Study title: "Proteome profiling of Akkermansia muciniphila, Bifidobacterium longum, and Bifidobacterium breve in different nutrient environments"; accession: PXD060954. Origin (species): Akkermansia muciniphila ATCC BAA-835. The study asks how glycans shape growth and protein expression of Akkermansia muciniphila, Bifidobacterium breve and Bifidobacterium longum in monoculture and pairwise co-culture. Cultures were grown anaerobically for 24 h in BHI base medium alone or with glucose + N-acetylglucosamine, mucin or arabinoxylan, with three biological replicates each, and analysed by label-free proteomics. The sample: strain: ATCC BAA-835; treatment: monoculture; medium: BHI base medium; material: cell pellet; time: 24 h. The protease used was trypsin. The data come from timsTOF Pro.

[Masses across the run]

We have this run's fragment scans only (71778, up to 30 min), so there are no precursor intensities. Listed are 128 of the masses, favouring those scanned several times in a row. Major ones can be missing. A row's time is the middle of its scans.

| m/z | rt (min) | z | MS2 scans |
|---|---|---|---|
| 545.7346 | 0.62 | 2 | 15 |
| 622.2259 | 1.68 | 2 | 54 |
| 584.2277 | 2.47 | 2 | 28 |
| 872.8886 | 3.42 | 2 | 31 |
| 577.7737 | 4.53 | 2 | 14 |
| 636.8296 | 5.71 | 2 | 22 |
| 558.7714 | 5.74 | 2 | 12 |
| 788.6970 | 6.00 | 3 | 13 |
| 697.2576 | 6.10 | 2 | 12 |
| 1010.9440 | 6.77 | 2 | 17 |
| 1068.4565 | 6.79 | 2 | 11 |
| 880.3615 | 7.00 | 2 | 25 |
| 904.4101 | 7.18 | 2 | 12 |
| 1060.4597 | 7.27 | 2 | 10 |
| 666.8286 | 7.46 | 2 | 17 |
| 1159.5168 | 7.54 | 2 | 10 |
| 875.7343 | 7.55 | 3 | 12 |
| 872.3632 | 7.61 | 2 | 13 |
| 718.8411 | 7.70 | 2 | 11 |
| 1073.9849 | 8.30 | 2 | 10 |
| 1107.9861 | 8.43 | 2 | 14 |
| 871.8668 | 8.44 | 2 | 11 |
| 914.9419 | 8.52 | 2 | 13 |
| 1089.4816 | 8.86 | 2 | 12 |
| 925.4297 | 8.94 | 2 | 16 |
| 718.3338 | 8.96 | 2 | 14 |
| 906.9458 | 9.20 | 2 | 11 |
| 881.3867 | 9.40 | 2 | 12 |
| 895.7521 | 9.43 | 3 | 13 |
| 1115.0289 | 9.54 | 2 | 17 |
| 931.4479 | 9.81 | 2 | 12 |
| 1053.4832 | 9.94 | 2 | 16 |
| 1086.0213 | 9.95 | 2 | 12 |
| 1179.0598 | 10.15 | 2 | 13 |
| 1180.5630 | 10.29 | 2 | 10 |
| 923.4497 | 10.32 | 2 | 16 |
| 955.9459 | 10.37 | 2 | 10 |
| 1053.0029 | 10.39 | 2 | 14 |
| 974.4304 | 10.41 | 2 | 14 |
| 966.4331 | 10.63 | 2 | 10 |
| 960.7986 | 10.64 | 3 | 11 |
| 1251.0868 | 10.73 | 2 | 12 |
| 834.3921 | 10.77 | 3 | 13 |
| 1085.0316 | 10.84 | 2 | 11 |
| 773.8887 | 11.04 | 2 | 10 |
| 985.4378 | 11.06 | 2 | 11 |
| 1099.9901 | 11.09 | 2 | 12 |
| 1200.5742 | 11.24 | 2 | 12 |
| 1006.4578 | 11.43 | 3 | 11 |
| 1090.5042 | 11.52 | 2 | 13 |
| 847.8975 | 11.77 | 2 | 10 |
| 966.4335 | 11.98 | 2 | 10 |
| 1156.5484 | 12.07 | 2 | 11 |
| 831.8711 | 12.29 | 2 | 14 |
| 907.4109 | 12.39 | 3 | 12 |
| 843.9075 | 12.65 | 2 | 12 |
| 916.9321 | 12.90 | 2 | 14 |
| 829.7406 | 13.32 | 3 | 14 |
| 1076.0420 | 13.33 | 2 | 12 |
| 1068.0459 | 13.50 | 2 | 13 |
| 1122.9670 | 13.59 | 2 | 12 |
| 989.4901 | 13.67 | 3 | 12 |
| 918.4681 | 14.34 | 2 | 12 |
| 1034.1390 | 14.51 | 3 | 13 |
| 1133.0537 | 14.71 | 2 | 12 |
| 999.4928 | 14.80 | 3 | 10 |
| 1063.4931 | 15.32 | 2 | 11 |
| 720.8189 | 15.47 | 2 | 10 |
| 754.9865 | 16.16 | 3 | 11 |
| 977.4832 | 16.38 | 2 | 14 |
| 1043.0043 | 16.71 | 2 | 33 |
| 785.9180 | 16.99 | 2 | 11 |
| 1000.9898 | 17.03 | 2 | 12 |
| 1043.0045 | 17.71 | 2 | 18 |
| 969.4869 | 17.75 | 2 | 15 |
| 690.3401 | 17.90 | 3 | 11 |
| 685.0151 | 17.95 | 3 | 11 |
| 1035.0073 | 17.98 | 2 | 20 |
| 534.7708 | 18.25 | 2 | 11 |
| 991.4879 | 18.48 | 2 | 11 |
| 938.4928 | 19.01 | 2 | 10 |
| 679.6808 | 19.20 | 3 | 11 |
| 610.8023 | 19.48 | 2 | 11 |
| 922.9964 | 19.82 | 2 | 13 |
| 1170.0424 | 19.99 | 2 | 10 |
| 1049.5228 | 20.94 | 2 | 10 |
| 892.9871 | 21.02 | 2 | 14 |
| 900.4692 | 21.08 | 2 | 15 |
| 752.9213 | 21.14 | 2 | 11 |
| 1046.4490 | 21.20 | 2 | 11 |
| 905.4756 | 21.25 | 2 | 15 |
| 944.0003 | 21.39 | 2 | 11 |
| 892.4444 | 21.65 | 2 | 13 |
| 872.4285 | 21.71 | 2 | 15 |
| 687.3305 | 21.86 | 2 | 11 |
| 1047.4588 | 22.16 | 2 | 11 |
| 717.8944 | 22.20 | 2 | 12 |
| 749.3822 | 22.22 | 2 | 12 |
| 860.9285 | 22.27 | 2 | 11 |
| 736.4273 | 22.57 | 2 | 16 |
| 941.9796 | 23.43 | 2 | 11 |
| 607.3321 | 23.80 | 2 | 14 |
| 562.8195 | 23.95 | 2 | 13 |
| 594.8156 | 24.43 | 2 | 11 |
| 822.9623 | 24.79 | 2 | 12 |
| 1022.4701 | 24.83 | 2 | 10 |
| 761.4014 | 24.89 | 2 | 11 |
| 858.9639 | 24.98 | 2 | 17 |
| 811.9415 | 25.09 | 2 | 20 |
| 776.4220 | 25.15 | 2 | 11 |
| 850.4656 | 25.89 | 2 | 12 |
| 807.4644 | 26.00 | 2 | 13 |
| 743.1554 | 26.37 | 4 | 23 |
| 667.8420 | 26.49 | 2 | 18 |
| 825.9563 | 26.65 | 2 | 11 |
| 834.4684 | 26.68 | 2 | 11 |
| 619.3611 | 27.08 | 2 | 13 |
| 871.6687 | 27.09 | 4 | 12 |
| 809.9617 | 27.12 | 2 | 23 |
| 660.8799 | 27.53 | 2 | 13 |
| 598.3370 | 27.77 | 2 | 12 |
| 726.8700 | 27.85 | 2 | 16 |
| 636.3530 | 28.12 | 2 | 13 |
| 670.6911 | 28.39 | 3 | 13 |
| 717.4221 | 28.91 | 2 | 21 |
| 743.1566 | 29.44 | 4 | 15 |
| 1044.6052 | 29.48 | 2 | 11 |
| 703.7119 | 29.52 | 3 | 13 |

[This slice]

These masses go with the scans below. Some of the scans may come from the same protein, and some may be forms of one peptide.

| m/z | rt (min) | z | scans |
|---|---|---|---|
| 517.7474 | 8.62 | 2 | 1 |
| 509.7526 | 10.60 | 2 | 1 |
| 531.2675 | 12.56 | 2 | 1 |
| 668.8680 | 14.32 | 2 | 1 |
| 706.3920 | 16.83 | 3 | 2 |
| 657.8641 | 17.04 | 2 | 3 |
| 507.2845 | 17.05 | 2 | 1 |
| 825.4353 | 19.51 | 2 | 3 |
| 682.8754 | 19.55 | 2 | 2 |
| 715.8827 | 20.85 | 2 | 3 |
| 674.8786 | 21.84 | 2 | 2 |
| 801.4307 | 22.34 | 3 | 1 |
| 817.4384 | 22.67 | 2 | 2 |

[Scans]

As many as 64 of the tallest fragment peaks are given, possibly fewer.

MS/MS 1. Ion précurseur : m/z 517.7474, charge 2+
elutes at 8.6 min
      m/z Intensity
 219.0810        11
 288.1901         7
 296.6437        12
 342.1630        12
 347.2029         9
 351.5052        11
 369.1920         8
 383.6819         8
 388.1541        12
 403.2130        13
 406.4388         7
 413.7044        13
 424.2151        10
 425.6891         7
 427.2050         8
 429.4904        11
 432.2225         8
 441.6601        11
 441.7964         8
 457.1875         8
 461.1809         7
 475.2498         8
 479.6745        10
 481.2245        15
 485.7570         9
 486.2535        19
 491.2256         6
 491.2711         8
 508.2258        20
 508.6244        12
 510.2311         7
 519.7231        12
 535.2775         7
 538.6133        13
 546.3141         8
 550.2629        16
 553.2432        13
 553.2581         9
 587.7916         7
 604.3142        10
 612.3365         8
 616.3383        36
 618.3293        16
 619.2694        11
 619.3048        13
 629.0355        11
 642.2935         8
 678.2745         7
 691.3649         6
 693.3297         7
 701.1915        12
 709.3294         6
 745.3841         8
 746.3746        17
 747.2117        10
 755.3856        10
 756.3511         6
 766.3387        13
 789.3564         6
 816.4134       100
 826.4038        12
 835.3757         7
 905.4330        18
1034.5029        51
Top hit: AM[Oxidation]AEAGLEAR
Certainty: 0.90
Protein: Acetylglutamate kinase (argB, B2URE3)
What each peak is: 219.0810 -> b2+, 616.3383 -> y6+, 642.2935 -> b7-H2O+, 745.3841 -> y7+, 789.3564 -> b8+, 816.4134 -> y8+

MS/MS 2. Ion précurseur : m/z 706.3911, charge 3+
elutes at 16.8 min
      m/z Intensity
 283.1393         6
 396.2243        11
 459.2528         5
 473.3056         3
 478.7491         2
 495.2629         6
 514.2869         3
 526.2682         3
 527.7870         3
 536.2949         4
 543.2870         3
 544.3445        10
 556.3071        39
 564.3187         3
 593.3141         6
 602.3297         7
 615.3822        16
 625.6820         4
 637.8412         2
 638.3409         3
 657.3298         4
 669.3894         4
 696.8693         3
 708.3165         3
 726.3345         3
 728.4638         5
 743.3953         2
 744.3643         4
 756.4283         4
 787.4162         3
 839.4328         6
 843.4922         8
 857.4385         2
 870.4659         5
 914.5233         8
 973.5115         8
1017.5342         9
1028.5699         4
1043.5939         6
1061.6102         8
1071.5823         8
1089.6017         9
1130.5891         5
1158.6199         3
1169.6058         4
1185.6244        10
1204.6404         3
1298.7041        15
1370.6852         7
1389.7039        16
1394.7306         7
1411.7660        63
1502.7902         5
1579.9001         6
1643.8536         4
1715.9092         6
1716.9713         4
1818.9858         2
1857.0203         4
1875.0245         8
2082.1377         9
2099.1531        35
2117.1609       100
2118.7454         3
Top hit: ELGTHKPLNVNADLAAAALAK
Certainty: 0.99
Protein: Acetylglutamate kinase (argB, B2URE3)
What each peak is: 473.3056 -> y5+, 536.2949 -> b10-H2O++, 544.3445 -> y6+, 564.3187 -> y12++, 593.3141 -> b11-H2O++, 602.3297 -> b11++, 615.3822 -> y7+, 625.6820 -> y19+++, 637.8412 -> b12++, 638.3409 -> b12++ 13C, 728.4638 -> y8+, 743.3953 -> b14-NH3++, 787.4162 -> b15++, 843.4922 -> y9+, 914.5233 -> y10+, 973.5115 -> b9-NH3+, 1028.5699 -> y11+, 1061.6102 -> a10+, 1071.5823 -> b10-H2O+, 1089.6017 -> b10+, 1185.6244 -> b11-H2O+, 1389.7039 -> b13+, 1502.7902 -> b14+, 1579.9001 -> y16+, 1715.9092 -> b17+, 1716.9713 -> y17+, 1857.0203 -> y19-H2O+, 1875.0245 -> y19+, 2117.1609 -> p+
Probably mixed in: NPALFNSLPPSQK (2+, m/z 706.88): 283.1393 -> b3+, 396.2243 -> b4+, 459.2528 -> y4+, 543.2870 -> b5+, 556.3071 -> y5+, 657.3298 -> b6+, 669.3894 -> y6+, 744.3643 -> b7+, 870.4659 -> y8+, 1017.5342 -> y9+, 1298.7041 -> y12+

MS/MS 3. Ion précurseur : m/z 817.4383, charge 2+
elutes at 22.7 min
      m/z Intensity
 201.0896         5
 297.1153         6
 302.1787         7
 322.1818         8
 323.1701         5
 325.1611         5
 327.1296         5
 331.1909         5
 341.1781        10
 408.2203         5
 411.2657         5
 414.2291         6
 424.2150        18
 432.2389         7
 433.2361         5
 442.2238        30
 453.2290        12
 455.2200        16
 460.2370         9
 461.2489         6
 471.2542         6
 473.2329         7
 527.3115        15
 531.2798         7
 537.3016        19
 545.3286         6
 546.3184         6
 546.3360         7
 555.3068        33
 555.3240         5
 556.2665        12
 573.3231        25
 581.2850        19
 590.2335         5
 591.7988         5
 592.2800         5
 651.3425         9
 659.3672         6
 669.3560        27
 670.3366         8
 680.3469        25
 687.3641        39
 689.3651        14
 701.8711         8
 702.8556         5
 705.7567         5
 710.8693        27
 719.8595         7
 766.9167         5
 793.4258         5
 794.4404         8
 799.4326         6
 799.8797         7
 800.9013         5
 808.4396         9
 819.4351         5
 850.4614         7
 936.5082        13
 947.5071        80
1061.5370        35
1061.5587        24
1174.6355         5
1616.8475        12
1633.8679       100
Top hit: TLSGTINPGLVQMFR
Certainty: 0.99
Protein: Acetylglutamate kinase (argB, B2URE3)
What each peak is: 322.1818 -> y2+, 341.1781 -> b4-H2O+, 442.2238 -> b5-H2O+, 453.2290 -> y3+, 460.2370 -> b5+, 531.2798 -> y9++, 545.3286 -> a6+, 555.3068 -> b6-H2O+, 573.3231 -> b6+, 581.2850 -> y4+, 659.3672 -> a7+, 669.3560 -> b7-H2O+, 670.3366 -> b7-NH3+, 680.3469 -> y5+, 687.3641 -> b7+, 701.8711 -> y13-NH3++, 766.9167 -> y14++, 793.4258 -> y6+, 808.4396 -> p-H2O++, 850.4614 -> y7+, 936.5082 -> b10-H2O+, 947.5071 -> y8+, 1061.5587 -> y9+, 1174.6355 -> y10+, 1633.8679 -> p+

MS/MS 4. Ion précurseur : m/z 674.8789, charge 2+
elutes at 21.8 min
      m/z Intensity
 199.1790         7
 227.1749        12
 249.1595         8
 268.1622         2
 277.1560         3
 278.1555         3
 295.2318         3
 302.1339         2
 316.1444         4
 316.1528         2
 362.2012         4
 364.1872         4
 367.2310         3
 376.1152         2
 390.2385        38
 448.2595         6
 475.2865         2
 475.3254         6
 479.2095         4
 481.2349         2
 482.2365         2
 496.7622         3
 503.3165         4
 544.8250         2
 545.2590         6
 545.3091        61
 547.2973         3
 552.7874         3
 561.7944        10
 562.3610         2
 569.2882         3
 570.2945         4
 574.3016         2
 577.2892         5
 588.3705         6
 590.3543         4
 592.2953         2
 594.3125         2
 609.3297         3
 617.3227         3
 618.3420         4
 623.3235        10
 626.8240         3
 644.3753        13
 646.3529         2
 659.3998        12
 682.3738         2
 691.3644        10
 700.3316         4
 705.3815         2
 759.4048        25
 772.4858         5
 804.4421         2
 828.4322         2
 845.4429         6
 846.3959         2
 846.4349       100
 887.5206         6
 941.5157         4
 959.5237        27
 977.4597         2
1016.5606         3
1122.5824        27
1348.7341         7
Top hit: LIYISDVPGIMK
Certainty: 0.99
Protein: Acetylglutamate kinase (argB, B2URE3)
What each peak is: 199.1790 -> a2+, 227.1749 -> b2+, 249.1595 -> internal-IY-CO, 277.1560 -> internal-IY, 278.1555 -> y2+, 302.1339 -> internal-SDV, 364.1872 -> internal-YIS, 367.2310 -> internal-VPGI, 390.2385 -> b3+, 448.2595 -> y4+, 475.3254 -> a4+, 479.2095 -> internal-YISD, 503.3165 -> b4+, 545.3091 -> y5+, 552.7874 -> y10-H2O++, 561.7944 -> y10++, 562.3610 -> a5+, 590.3543 -> b5+, 609.3297 -> y11-H2O++, 618.3420 -> y11++, 644.3753 -> y6+, 705.3815 -> b6+, 759.4048 -> y7+, 804.4421 -> b7+, 828.4322 -> y8-H2O+, 846.4349 -> y8+, 941.5157 -> y9-H2O+, 959.5237 -> y9+, 1122.5824 -> y10+
Probably mixed in: AMMEDIAILTGGK (2+, m/z 675.34): 362.2012 -> y4+, 475.2865 -> y5+, 588.3705 -> y6+, 772.4858 -> y8+, 887.5206 -> y9+, 1016.5606 -> y10+

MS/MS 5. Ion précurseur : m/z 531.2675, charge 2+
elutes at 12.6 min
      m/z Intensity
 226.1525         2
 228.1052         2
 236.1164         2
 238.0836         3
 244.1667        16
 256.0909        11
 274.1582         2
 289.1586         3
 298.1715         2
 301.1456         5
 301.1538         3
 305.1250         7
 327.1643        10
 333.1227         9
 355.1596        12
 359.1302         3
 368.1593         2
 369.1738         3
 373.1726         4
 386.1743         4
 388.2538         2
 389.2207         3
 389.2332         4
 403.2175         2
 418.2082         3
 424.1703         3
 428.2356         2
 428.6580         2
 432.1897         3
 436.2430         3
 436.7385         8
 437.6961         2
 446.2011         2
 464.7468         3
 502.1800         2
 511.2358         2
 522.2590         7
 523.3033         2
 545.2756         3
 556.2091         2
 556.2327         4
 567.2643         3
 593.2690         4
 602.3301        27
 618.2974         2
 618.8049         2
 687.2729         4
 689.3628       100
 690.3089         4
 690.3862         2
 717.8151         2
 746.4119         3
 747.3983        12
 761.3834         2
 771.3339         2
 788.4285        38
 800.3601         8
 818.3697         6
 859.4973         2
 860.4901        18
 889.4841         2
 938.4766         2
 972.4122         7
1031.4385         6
Top hit: DGTVSGGMIPK
Certainty: 0.99
Protein: Acetylglutamate kinase (argB, B2URE3)
What each peak is: 226.1525 -> y2-H2O+, 244.1667 -> y2+, 256.0909 -> b3-H2O+, 333.1227 -> internal-SGGM, 355.1596 -> b4-H2O+, 373.1726 -> b4+, 436.2430 -> y9-H2O++, 436.7385 -> y9-NH3++, 464.7468 -> y10-H2O++, 522.2590 -> p-H2O++, 556.2327 -> b7-H2O+, 602.3301 -> y6+, 687.2729 -> b8-H2O+, 689.3628 -> y7+, 788.4285 -> y8+, 800.3601 -> b9-H2O+, 818.3697 -> b9+, 889.4841 -> y9+

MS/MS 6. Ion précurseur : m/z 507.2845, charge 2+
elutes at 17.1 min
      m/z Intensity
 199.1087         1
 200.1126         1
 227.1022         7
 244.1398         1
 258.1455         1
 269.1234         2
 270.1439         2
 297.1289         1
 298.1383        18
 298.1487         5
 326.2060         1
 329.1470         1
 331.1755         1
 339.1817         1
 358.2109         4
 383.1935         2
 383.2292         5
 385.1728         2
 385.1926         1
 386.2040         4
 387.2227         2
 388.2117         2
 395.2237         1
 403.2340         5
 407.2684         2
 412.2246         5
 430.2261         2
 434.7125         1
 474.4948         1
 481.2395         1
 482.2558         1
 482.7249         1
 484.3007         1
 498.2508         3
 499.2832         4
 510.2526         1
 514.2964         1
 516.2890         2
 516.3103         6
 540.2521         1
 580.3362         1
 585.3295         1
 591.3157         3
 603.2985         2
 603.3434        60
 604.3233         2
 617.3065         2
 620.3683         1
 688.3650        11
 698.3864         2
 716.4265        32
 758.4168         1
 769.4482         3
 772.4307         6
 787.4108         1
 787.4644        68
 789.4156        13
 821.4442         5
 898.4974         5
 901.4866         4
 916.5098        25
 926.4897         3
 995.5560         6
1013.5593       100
Top hit: PEAISIVER
Certainty: 0.99
Protein: Acetylglutamate kinase (argB, B2URE3)
What each peak is: 199.1087 -> a2+, 227.1022 -> b2+, 270.1439 -> a3+, 298.1383 -> b3+, 386.2040 -> y3-NH3+, 403.2340 -> y3+, 498.2508 -> b5+, 499.2832 -> y4-NH3+, 516.3103 -> y4+, 585.3295 -> y5-H2O+, 603.3434 -> y5+, 716.4265 -> y6+, 769.4482 -> y7-H2O+, 787.4644 -> y7+, 821.4442 -> b8-H2O+, 898.4974 -> y8-H2O+, 916.5098 -> y8+, 1013.5593 -> p+

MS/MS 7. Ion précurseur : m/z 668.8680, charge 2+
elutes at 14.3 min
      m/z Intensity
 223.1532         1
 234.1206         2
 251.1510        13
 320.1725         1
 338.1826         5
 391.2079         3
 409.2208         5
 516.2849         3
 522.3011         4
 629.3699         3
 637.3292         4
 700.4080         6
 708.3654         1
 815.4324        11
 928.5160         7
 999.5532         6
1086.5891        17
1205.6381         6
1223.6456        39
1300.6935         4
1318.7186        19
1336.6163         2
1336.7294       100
Top hit: IHSAIDALNAGVR
Certainty: 0.99
Protein: Acetylglutamate kinase (argB, B2URE3)
What each peak is: 223.1532 -> a2+, 251.1510 -> b2+, 320.1725 -> b3-H2O+, 338.1826 -> b3+, 391.2079 -> b4-H2O+, 409.2208 -> b4+, 516.2849 -> y5+, 522.3011 -> b5+, 629.3699 -> y6+, 637.3292 -> b6+, 700.4080 -> y7+, 708.3654 -> b7+, 815.4324 -> y8+, 928.5160 -> y9+, 999.5532 -> y10+, 1086.5891 -> y11+, 1205.6381 -> y12-H2O+, 1223.6456 -> y12+, 1336.7294 -> p+

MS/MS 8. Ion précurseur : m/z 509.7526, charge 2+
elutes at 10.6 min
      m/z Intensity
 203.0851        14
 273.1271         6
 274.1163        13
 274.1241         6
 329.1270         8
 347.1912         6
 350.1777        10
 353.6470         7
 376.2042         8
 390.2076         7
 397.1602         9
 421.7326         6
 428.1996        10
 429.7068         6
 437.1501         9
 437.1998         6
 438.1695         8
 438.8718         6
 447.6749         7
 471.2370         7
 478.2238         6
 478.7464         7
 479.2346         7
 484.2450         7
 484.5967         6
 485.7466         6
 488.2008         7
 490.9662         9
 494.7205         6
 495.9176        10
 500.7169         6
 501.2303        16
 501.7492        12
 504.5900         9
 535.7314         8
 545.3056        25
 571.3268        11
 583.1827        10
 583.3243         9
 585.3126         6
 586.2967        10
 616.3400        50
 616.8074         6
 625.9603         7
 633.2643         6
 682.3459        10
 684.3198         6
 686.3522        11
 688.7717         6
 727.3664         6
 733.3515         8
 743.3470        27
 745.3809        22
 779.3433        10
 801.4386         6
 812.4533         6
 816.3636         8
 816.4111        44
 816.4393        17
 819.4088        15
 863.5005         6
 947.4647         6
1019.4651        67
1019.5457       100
Relative to scan 1, this peptide measures about 15.99 Da lighter. The peaks in common include that scan's y6+, y7+ and y8+. Shifted by that mass: scan 1's b2+ to 203.0851.
Top hit: AMAEAGLEAR
Certainty: 0.99
Protein: Acetylglutamate kinase (argB, B2URE3)
What each peak is: 203.0851 -> b2+, 274.1241 -> b3+, 501.2303 -> p-NH3++, 545.3056 -> y5+, 616.3400 -> y6+, 727.3664 -> y7-H2O+, 745.3809 -> y7+, 816.4111 -> y8+, 947.4647 -> y9+

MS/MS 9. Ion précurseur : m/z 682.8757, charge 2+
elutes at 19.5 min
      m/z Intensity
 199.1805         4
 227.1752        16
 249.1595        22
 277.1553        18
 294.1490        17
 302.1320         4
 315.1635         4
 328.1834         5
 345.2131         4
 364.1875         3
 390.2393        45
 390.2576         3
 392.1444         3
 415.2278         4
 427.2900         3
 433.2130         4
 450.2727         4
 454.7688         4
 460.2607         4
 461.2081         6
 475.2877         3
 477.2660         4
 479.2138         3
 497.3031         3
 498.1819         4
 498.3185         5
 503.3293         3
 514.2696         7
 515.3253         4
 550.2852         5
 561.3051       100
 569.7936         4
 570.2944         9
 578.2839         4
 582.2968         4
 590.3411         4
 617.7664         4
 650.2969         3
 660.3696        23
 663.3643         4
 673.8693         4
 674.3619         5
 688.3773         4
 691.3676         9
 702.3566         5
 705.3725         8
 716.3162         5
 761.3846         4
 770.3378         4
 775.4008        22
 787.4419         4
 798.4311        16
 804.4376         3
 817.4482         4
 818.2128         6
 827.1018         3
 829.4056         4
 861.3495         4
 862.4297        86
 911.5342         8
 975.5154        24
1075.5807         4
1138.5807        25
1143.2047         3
Compared with scan 4, this peptide measures about 15.99 Da heavier. Recurring here: scan 4's b2+, b3+, b4+, b6+ and b7+. Moved by the same mass: scan 4's y2+ to 294.1490, y5+ to 561.3051, y6+ to 660.3696, y7+ to 775.4008, y8+ to 862.4297.
Top hit: LIYISDVPGIM[Oxidation]K
Certainty: 0.99
Protein: Acetylglutamate kinase (argB, B2URE3)
What each peak is: 199.1805 -> a2+, 227.1752 -> b2+, 249.1595 -> internal-IY-CO, 277.1553 -> internal-IY, 294.1490 -> y2+, 302.1320 -> internal-SDV, 364.1875 -> internal-YIS, 390.2393 -> b3+, 479.2138 -> internal-YISD, 503.3293 -> b4+, 561.3051 -> y5+, 569.7936 -> y10++, 660.3696 -> y6+, 673.8693 -> p-H2O++, 674.3619 -> p-NH3++, 705.3725 -> b6+, 775.4008 -> y7+, 798.4311 -> y8-CH4SO+, 804.4376 -> b7+, 862.4297 -> y8+, 975.5154 -> y9+, 1138.5807 -> y10+

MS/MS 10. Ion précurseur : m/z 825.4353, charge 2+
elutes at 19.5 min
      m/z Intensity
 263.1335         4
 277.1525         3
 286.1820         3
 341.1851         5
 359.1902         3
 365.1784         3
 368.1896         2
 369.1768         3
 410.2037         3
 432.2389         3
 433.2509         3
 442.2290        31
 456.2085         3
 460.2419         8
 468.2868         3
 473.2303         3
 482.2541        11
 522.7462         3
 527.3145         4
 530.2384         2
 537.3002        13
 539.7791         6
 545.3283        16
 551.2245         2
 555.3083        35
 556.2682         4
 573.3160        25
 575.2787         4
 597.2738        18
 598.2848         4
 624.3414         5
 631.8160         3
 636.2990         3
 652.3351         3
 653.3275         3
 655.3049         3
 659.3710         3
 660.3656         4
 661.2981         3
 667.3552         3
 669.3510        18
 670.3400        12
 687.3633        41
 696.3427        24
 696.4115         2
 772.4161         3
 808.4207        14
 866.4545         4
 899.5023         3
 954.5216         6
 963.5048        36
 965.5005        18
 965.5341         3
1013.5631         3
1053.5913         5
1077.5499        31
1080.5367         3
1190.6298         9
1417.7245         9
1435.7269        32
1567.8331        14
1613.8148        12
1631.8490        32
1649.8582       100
Compared with scan 3, this peptide measures about 15.99 Da heavier. The peaks in common include scan 3's b5+, b6+ and b7+. Moved by the same mass: that scan's y4+ to 597.2738, y5+ to 696.3427, y7+ to 866.4545, y8+ to 963.5048, y9+ to 1077.5499.
Top hit: TLSGTINPGLVQM[Oxidation]FR
Certainty: 0.99
Protein: Acetylglutamate kinase (argB, B2URE3)
What each peak is: 341.1851 -> b4-H2O+, 359.1902 -> b4+, 442.2290 -> b5-H2O+, 460.2419 -> b5+, 482.2541 -> y8++, 545.3283 -> a6+, 555.3083 -> b6-H2O+, 573.3160 -> b6+, 597.2738 -> y4+, 659.3710 -> a7+, 669.3510 -> b7-H2O+, 670.3400 -> b7-NH3+, 687.3633 -> b7+, 696.3427 -> y5+, 866.4545 -> y7+, 899.5023 -> y8-CH4SO+, 954.5216 -> b10+, 963.5048 -> y8+, 1053.5913 -> b11+, 1077.5499 -> y9+, 1190.6298 -> y10+, 1417.7245 -> y13-H2O+, 1435.7269 -> y13+, 1649.8582 -> p+

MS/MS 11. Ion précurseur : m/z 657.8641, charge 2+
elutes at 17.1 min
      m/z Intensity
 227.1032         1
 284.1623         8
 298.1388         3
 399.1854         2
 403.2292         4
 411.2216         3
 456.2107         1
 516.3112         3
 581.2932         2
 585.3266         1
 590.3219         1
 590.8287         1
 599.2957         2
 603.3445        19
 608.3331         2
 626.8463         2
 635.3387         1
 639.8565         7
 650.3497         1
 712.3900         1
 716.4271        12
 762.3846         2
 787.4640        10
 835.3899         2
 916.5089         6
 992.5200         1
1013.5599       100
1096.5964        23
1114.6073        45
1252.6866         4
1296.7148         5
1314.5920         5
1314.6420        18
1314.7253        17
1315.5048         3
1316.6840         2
Against scan 6, the neutral mass is about 301.16 Da heavier. Recurring here: that scan's y3+, y4+, y5+, y6+, y7+ and y8+. Moved by the same mass: scan 6's b3+ to 599.2957 (b6+ here).
Top hit: VTTPEAISIVER
Certainty: 0.99
Protein: Acetylglutamate kinase (argB, B2URE3)
What each peak is: 227.1032 -> internal-PE, 284.1623 -> b3-H2O+, 298.1388 -> internal-PEA, 399.1854 -> internal-TPEA, 403.2292 -> y3+, 411.2216 -> internal-PEAI, 516.3112 -> y4+, 581.2932 -> b6-H2O+, 599.2957 -> b6+, 603.3445 -> y5+, 608.3331 -> y11++, 712.3900 -> b7+, 716.4271 -> y6+, 787.4640 -> y7+, 916.5089 -> y8+, 1013.5599 -> y9+, 1096.5964 -> y10-H2O+, 1114.6073 -> y10+, 1314.7253 -> p+

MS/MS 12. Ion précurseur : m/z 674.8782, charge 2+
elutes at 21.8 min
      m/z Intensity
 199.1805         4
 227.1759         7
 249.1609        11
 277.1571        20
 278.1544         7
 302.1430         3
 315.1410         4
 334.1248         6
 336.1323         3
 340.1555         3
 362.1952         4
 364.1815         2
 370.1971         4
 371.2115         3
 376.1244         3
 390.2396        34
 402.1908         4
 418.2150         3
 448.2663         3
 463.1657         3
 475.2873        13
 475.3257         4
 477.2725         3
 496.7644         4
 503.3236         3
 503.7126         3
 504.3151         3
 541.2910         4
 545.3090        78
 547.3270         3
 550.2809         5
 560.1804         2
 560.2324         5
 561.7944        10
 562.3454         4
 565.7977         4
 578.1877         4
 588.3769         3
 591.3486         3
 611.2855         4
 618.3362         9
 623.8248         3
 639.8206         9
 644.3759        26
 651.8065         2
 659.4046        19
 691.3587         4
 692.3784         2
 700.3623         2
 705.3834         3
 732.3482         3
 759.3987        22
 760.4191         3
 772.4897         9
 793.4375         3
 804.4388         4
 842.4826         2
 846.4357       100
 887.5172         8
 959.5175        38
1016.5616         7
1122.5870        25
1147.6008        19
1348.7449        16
Same precursor as scan 4 and at about the same time. Shared peaks include that scan's y5+, y6+, y7+, y8+, y9+, y10+, y10++ and y11++.
Top hit: LIYISDVPGIMK
Certainty: 0.99
Protein: Acetylglutamate kinase (argB, B2URE3)
What each peak is: 199.1805 -> a2+, 227.1759 -> b2+, 278.1544 -> y2+, 390.2396 -> b3+, 448.2663 -> y4+, 475.3257 -> a4+, 477.2725 -> internal-IYIS, 503.3236 -> b4+, 545.3090 -> y5+, 561.7944 -> y10++, 618.3362 -> y11++, 644.3759 -> y6+, 705.3834 -> b6+, 759.3987 -> y7+, 804.4388 -> b7+, 846.4357 -> y8+, 959.5175 -> y9+, 1122.5870 -> y10+, 1348.7449 -> p+
Probably mixed in: AMMEDIAILTGGK (2+, m/z 675.34): 334.1248 -> b3+, 463.1657 -> b4+, 475.2873 -> y5+, 659.4046 -> y7+, 772.4897 -> y8+, 887.5172 -> y9+, 1016.5616 -> y10+, 1147.6008 -> y11+

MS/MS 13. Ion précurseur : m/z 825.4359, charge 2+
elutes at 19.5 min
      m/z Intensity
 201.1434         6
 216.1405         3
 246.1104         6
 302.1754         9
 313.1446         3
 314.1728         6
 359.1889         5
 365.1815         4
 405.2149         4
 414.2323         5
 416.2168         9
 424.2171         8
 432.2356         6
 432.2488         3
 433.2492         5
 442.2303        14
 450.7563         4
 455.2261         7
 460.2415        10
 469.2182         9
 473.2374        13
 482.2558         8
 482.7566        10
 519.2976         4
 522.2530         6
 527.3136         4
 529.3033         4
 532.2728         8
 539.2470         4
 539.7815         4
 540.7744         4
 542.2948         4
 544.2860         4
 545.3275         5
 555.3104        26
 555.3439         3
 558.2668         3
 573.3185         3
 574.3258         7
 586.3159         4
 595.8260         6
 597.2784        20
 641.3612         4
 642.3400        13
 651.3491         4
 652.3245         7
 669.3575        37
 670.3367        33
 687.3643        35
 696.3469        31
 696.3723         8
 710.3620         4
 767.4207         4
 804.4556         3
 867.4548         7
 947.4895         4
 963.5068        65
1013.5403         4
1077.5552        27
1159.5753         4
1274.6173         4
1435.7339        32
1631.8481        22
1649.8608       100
Same precursor as scan 10 and at about the same time. Shared peaks include scan 10's b6+, b7+, y4+, y5+, y8+, y8++, y9+ and y13+.
Top hit: TLSGTINPGLVQM[Oxidation]FR
Certainty: 0.99
Protein: Acetylglutamate kinase (argB, B2URE3)
What each peak is: 302.1754 -> b3+, 359.1889 -> b4+, 442.2303 -> b5-H2O+, 460.2415 -> b5+, 469.2182 -> y3+, 482.2558 -> y8++, 545.3275 -> a6+, 555.3104 -> b6-H2O+, 573.3185 -> b6+, 595.8260 -> y10++, 597.2784 -> y4+, 669.3575 -> b7-H2O+, 670.3367 -> b7-NH3+, 687.3643 -> b7+, 696.3469 -> y5+, 963.5068 -> y8+, 1077.5552 -> y9+, 1435.7339 -> y13+, 1649.8608 -> p+

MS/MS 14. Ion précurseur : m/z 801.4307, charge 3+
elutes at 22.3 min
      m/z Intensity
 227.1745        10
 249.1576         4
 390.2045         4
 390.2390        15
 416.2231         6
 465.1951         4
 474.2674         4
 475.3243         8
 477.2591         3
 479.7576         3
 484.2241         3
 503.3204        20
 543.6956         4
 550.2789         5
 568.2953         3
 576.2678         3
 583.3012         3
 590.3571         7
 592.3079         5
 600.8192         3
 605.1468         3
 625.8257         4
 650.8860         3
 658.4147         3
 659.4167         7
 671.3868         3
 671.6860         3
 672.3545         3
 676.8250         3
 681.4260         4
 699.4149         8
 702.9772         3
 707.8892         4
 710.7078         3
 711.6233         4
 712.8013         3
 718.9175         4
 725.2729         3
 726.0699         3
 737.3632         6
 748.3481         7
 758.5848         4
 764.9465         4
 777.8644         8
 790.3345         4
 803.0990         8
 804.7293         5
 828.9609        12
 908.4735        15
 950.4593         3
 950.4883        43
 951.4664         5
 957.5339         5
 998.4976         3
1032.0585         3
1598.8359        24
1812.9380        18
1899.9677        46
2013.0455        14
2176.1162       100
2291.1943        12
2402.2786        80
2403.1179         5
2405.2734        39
Compared with scan 4, this peptide measures about 1053.53 Da heavier. The peaks in common include scan 4's b2+, b3+, b4+ and b5+. Moved by the same mass: scan 4's y5+ to 1598.8359 (y15+ here), y7+ to 1812.9380 (y17+ here), y8+ to 1899.9677 (y18+ here), y9+ to 2013.0455 (y19+ here), y10+ to 2176.1162 (y20+ here).
Top hit: LIYISDVPGIMKDPSDPSTLIK
Certainty: 0.90
Protein: Acetylglutamate kinase (argB, B2URE3)
What each peak is: 227.1745 -> b2+, 390.2390 -> b3+, 475.3243 -> a4+, 503.3204 -> b4+, 590.3571 -> b5+, 592.3079 -> y11-NH3++, 600.8192 -> y11++, 658.4147 -> y6+, 671.6860 -> y19+++, 950.4883 -> y18++, 957.5339 -> y9+, 1598.8359 -> y15+, 1812.9380 -> y17+, 1899.9677 -> y18+, 2013.0455 -> y19+, 2176.1162 -> y20+, 2402.2786 -> p+

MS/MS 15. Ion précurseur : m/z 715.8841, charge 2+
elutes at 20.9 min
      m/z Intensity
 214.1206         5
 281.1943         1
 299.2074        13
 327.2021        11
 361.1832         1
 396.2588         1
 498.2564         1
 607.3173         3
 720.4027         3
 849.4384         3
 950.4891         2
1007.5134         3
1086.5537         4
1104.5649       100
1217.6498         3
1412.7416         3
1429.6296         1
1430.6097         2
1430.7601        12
Top hit: GVGIPGTEIFVGER
Certainty: 0.99
Protein: Acetylglutamate kinase (argB, B2URE3)
What each peak is: 214.1206 -> b3+, 299.2074 -> a4+, 327.2021 -> b4+, 361.1832 -> y3+, 498.2564 -> internal-PGTEI, 607.3173 -> y5+, 720.4027 -> y6+, 849.4384 -> y7+, 950.4891 -> y8+, 1007.5134 -> y9+, 1086.5537 -> y10-H2O+, 1104.5649 -> y10+, 1217.6498 -> y11+, 1430.7601 -> p+

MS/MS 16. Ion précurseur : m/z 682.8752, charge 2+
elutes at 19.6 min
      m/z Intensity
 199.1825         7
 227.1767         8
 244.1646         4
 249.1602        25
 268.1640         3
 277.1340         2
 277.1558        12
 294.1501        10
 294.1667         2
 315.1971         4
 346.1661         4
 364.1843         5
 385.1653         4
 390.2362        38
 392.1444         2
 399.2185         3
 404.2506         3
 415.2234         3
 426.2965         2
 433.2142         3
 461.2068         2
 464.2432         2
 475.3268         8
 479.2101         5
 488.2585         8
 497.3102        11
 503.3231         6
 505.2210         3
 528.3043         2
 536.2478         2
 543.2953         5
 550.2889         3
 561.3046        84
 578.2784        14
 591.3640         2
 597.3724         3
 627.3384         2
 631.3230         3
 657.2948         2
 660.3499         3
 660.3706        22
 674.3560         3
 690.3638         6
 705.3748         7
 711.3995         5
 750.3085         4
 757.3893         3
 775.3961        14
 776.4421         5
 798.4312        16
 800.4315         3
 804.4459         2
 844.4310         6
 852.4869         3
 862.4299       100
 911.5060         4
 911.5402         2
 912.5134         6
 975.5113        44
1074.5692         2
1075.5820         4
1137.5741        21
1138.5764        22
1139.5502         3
Same precursor as scan 9 and at about the same time. Shared peaks include scan 9's b7+, y2+, y5+, y6+, y7+, y8+, y9+ and y10+.
Top hit: LIYISDVPGIM[Oxidation]K
Certainty: 0.99
Protein: Acetylglutamate kinase (argB, B2URE3)
What each peak is: 199.1825 -> a2+, 227.1767 -> b2+, 249.1602 -> internal-IY-CO, 268.1640 -> internal-PGI, 277.1558 -> internal-IY, 294.1501 -> y2+, 364.1843 -> internal-YIS, 390.2362 -> b3+, 475.3268 -> a4+, 479.2101 -> internal-YISD, 488.2585 -> y9++, 503.3231 -> b4+, 561.3046 -> y5+, 660.3706 -> y6+, 674.3560 -> p-NH3++, 705.3748 -> b6+, 711.3995 -> y7-CH4SO+, 757.3893 -> y7-H2O+, 775.3961 -> y7+, 798.4312 -> y8-CH4SO+, 804.4459 -> b7+, 862.4299 -> y8+, 975.5113 -> y9+, 1138.5764 -> y10+

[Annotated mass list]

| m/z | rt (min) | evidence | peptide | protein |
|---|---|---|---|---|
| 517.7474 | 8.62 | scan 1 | AM[Oxidation]AEAGLEAR | argB |
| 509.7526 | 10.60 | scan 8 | AMAEAGLEAR | argB |
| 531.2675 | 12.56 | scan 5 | DGTVSGGMIPK | argB |
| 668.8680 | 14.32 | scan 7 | IHSAIDALNAGVR | argB |
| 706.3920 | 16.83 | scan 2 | ELGTHKPLNVNADLAAAALAK | argB |
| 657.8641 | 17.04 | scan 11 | VTTPEAISIVER | argB |
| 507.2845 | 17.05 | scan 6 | PEAISIVER | argB |
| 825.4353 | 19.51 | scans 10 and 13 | TLSGTINPGLVQM[Oxidation]FR | argB |
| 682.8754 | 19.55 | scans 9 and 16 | LIYISDVPGIM[Oxidation]K | argB |
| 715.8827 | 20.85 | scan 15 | GVGIPGTEIFVGER | argB |
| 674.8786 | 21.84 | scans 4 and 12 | LIYISDVPGIMK | argB |
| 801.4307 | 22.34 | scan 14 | LIYISDVPGIMKDPSDPSTLIK | argB |
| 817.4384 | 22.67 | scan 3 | TLSGTINPGLVQMFR | argB |

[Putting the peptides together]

- Scans 1, 2, 3, 4, 5, 6, 7, 8, 9, 10, 11, 12, 13, 14, 15 and 16: 10 peptides of Acetylglutamate kinase (argB, B2URE3). These scans cover residues 75-84, 91-117, 123-136, 181-201, 208-229 and 242-265 of its 297 residues.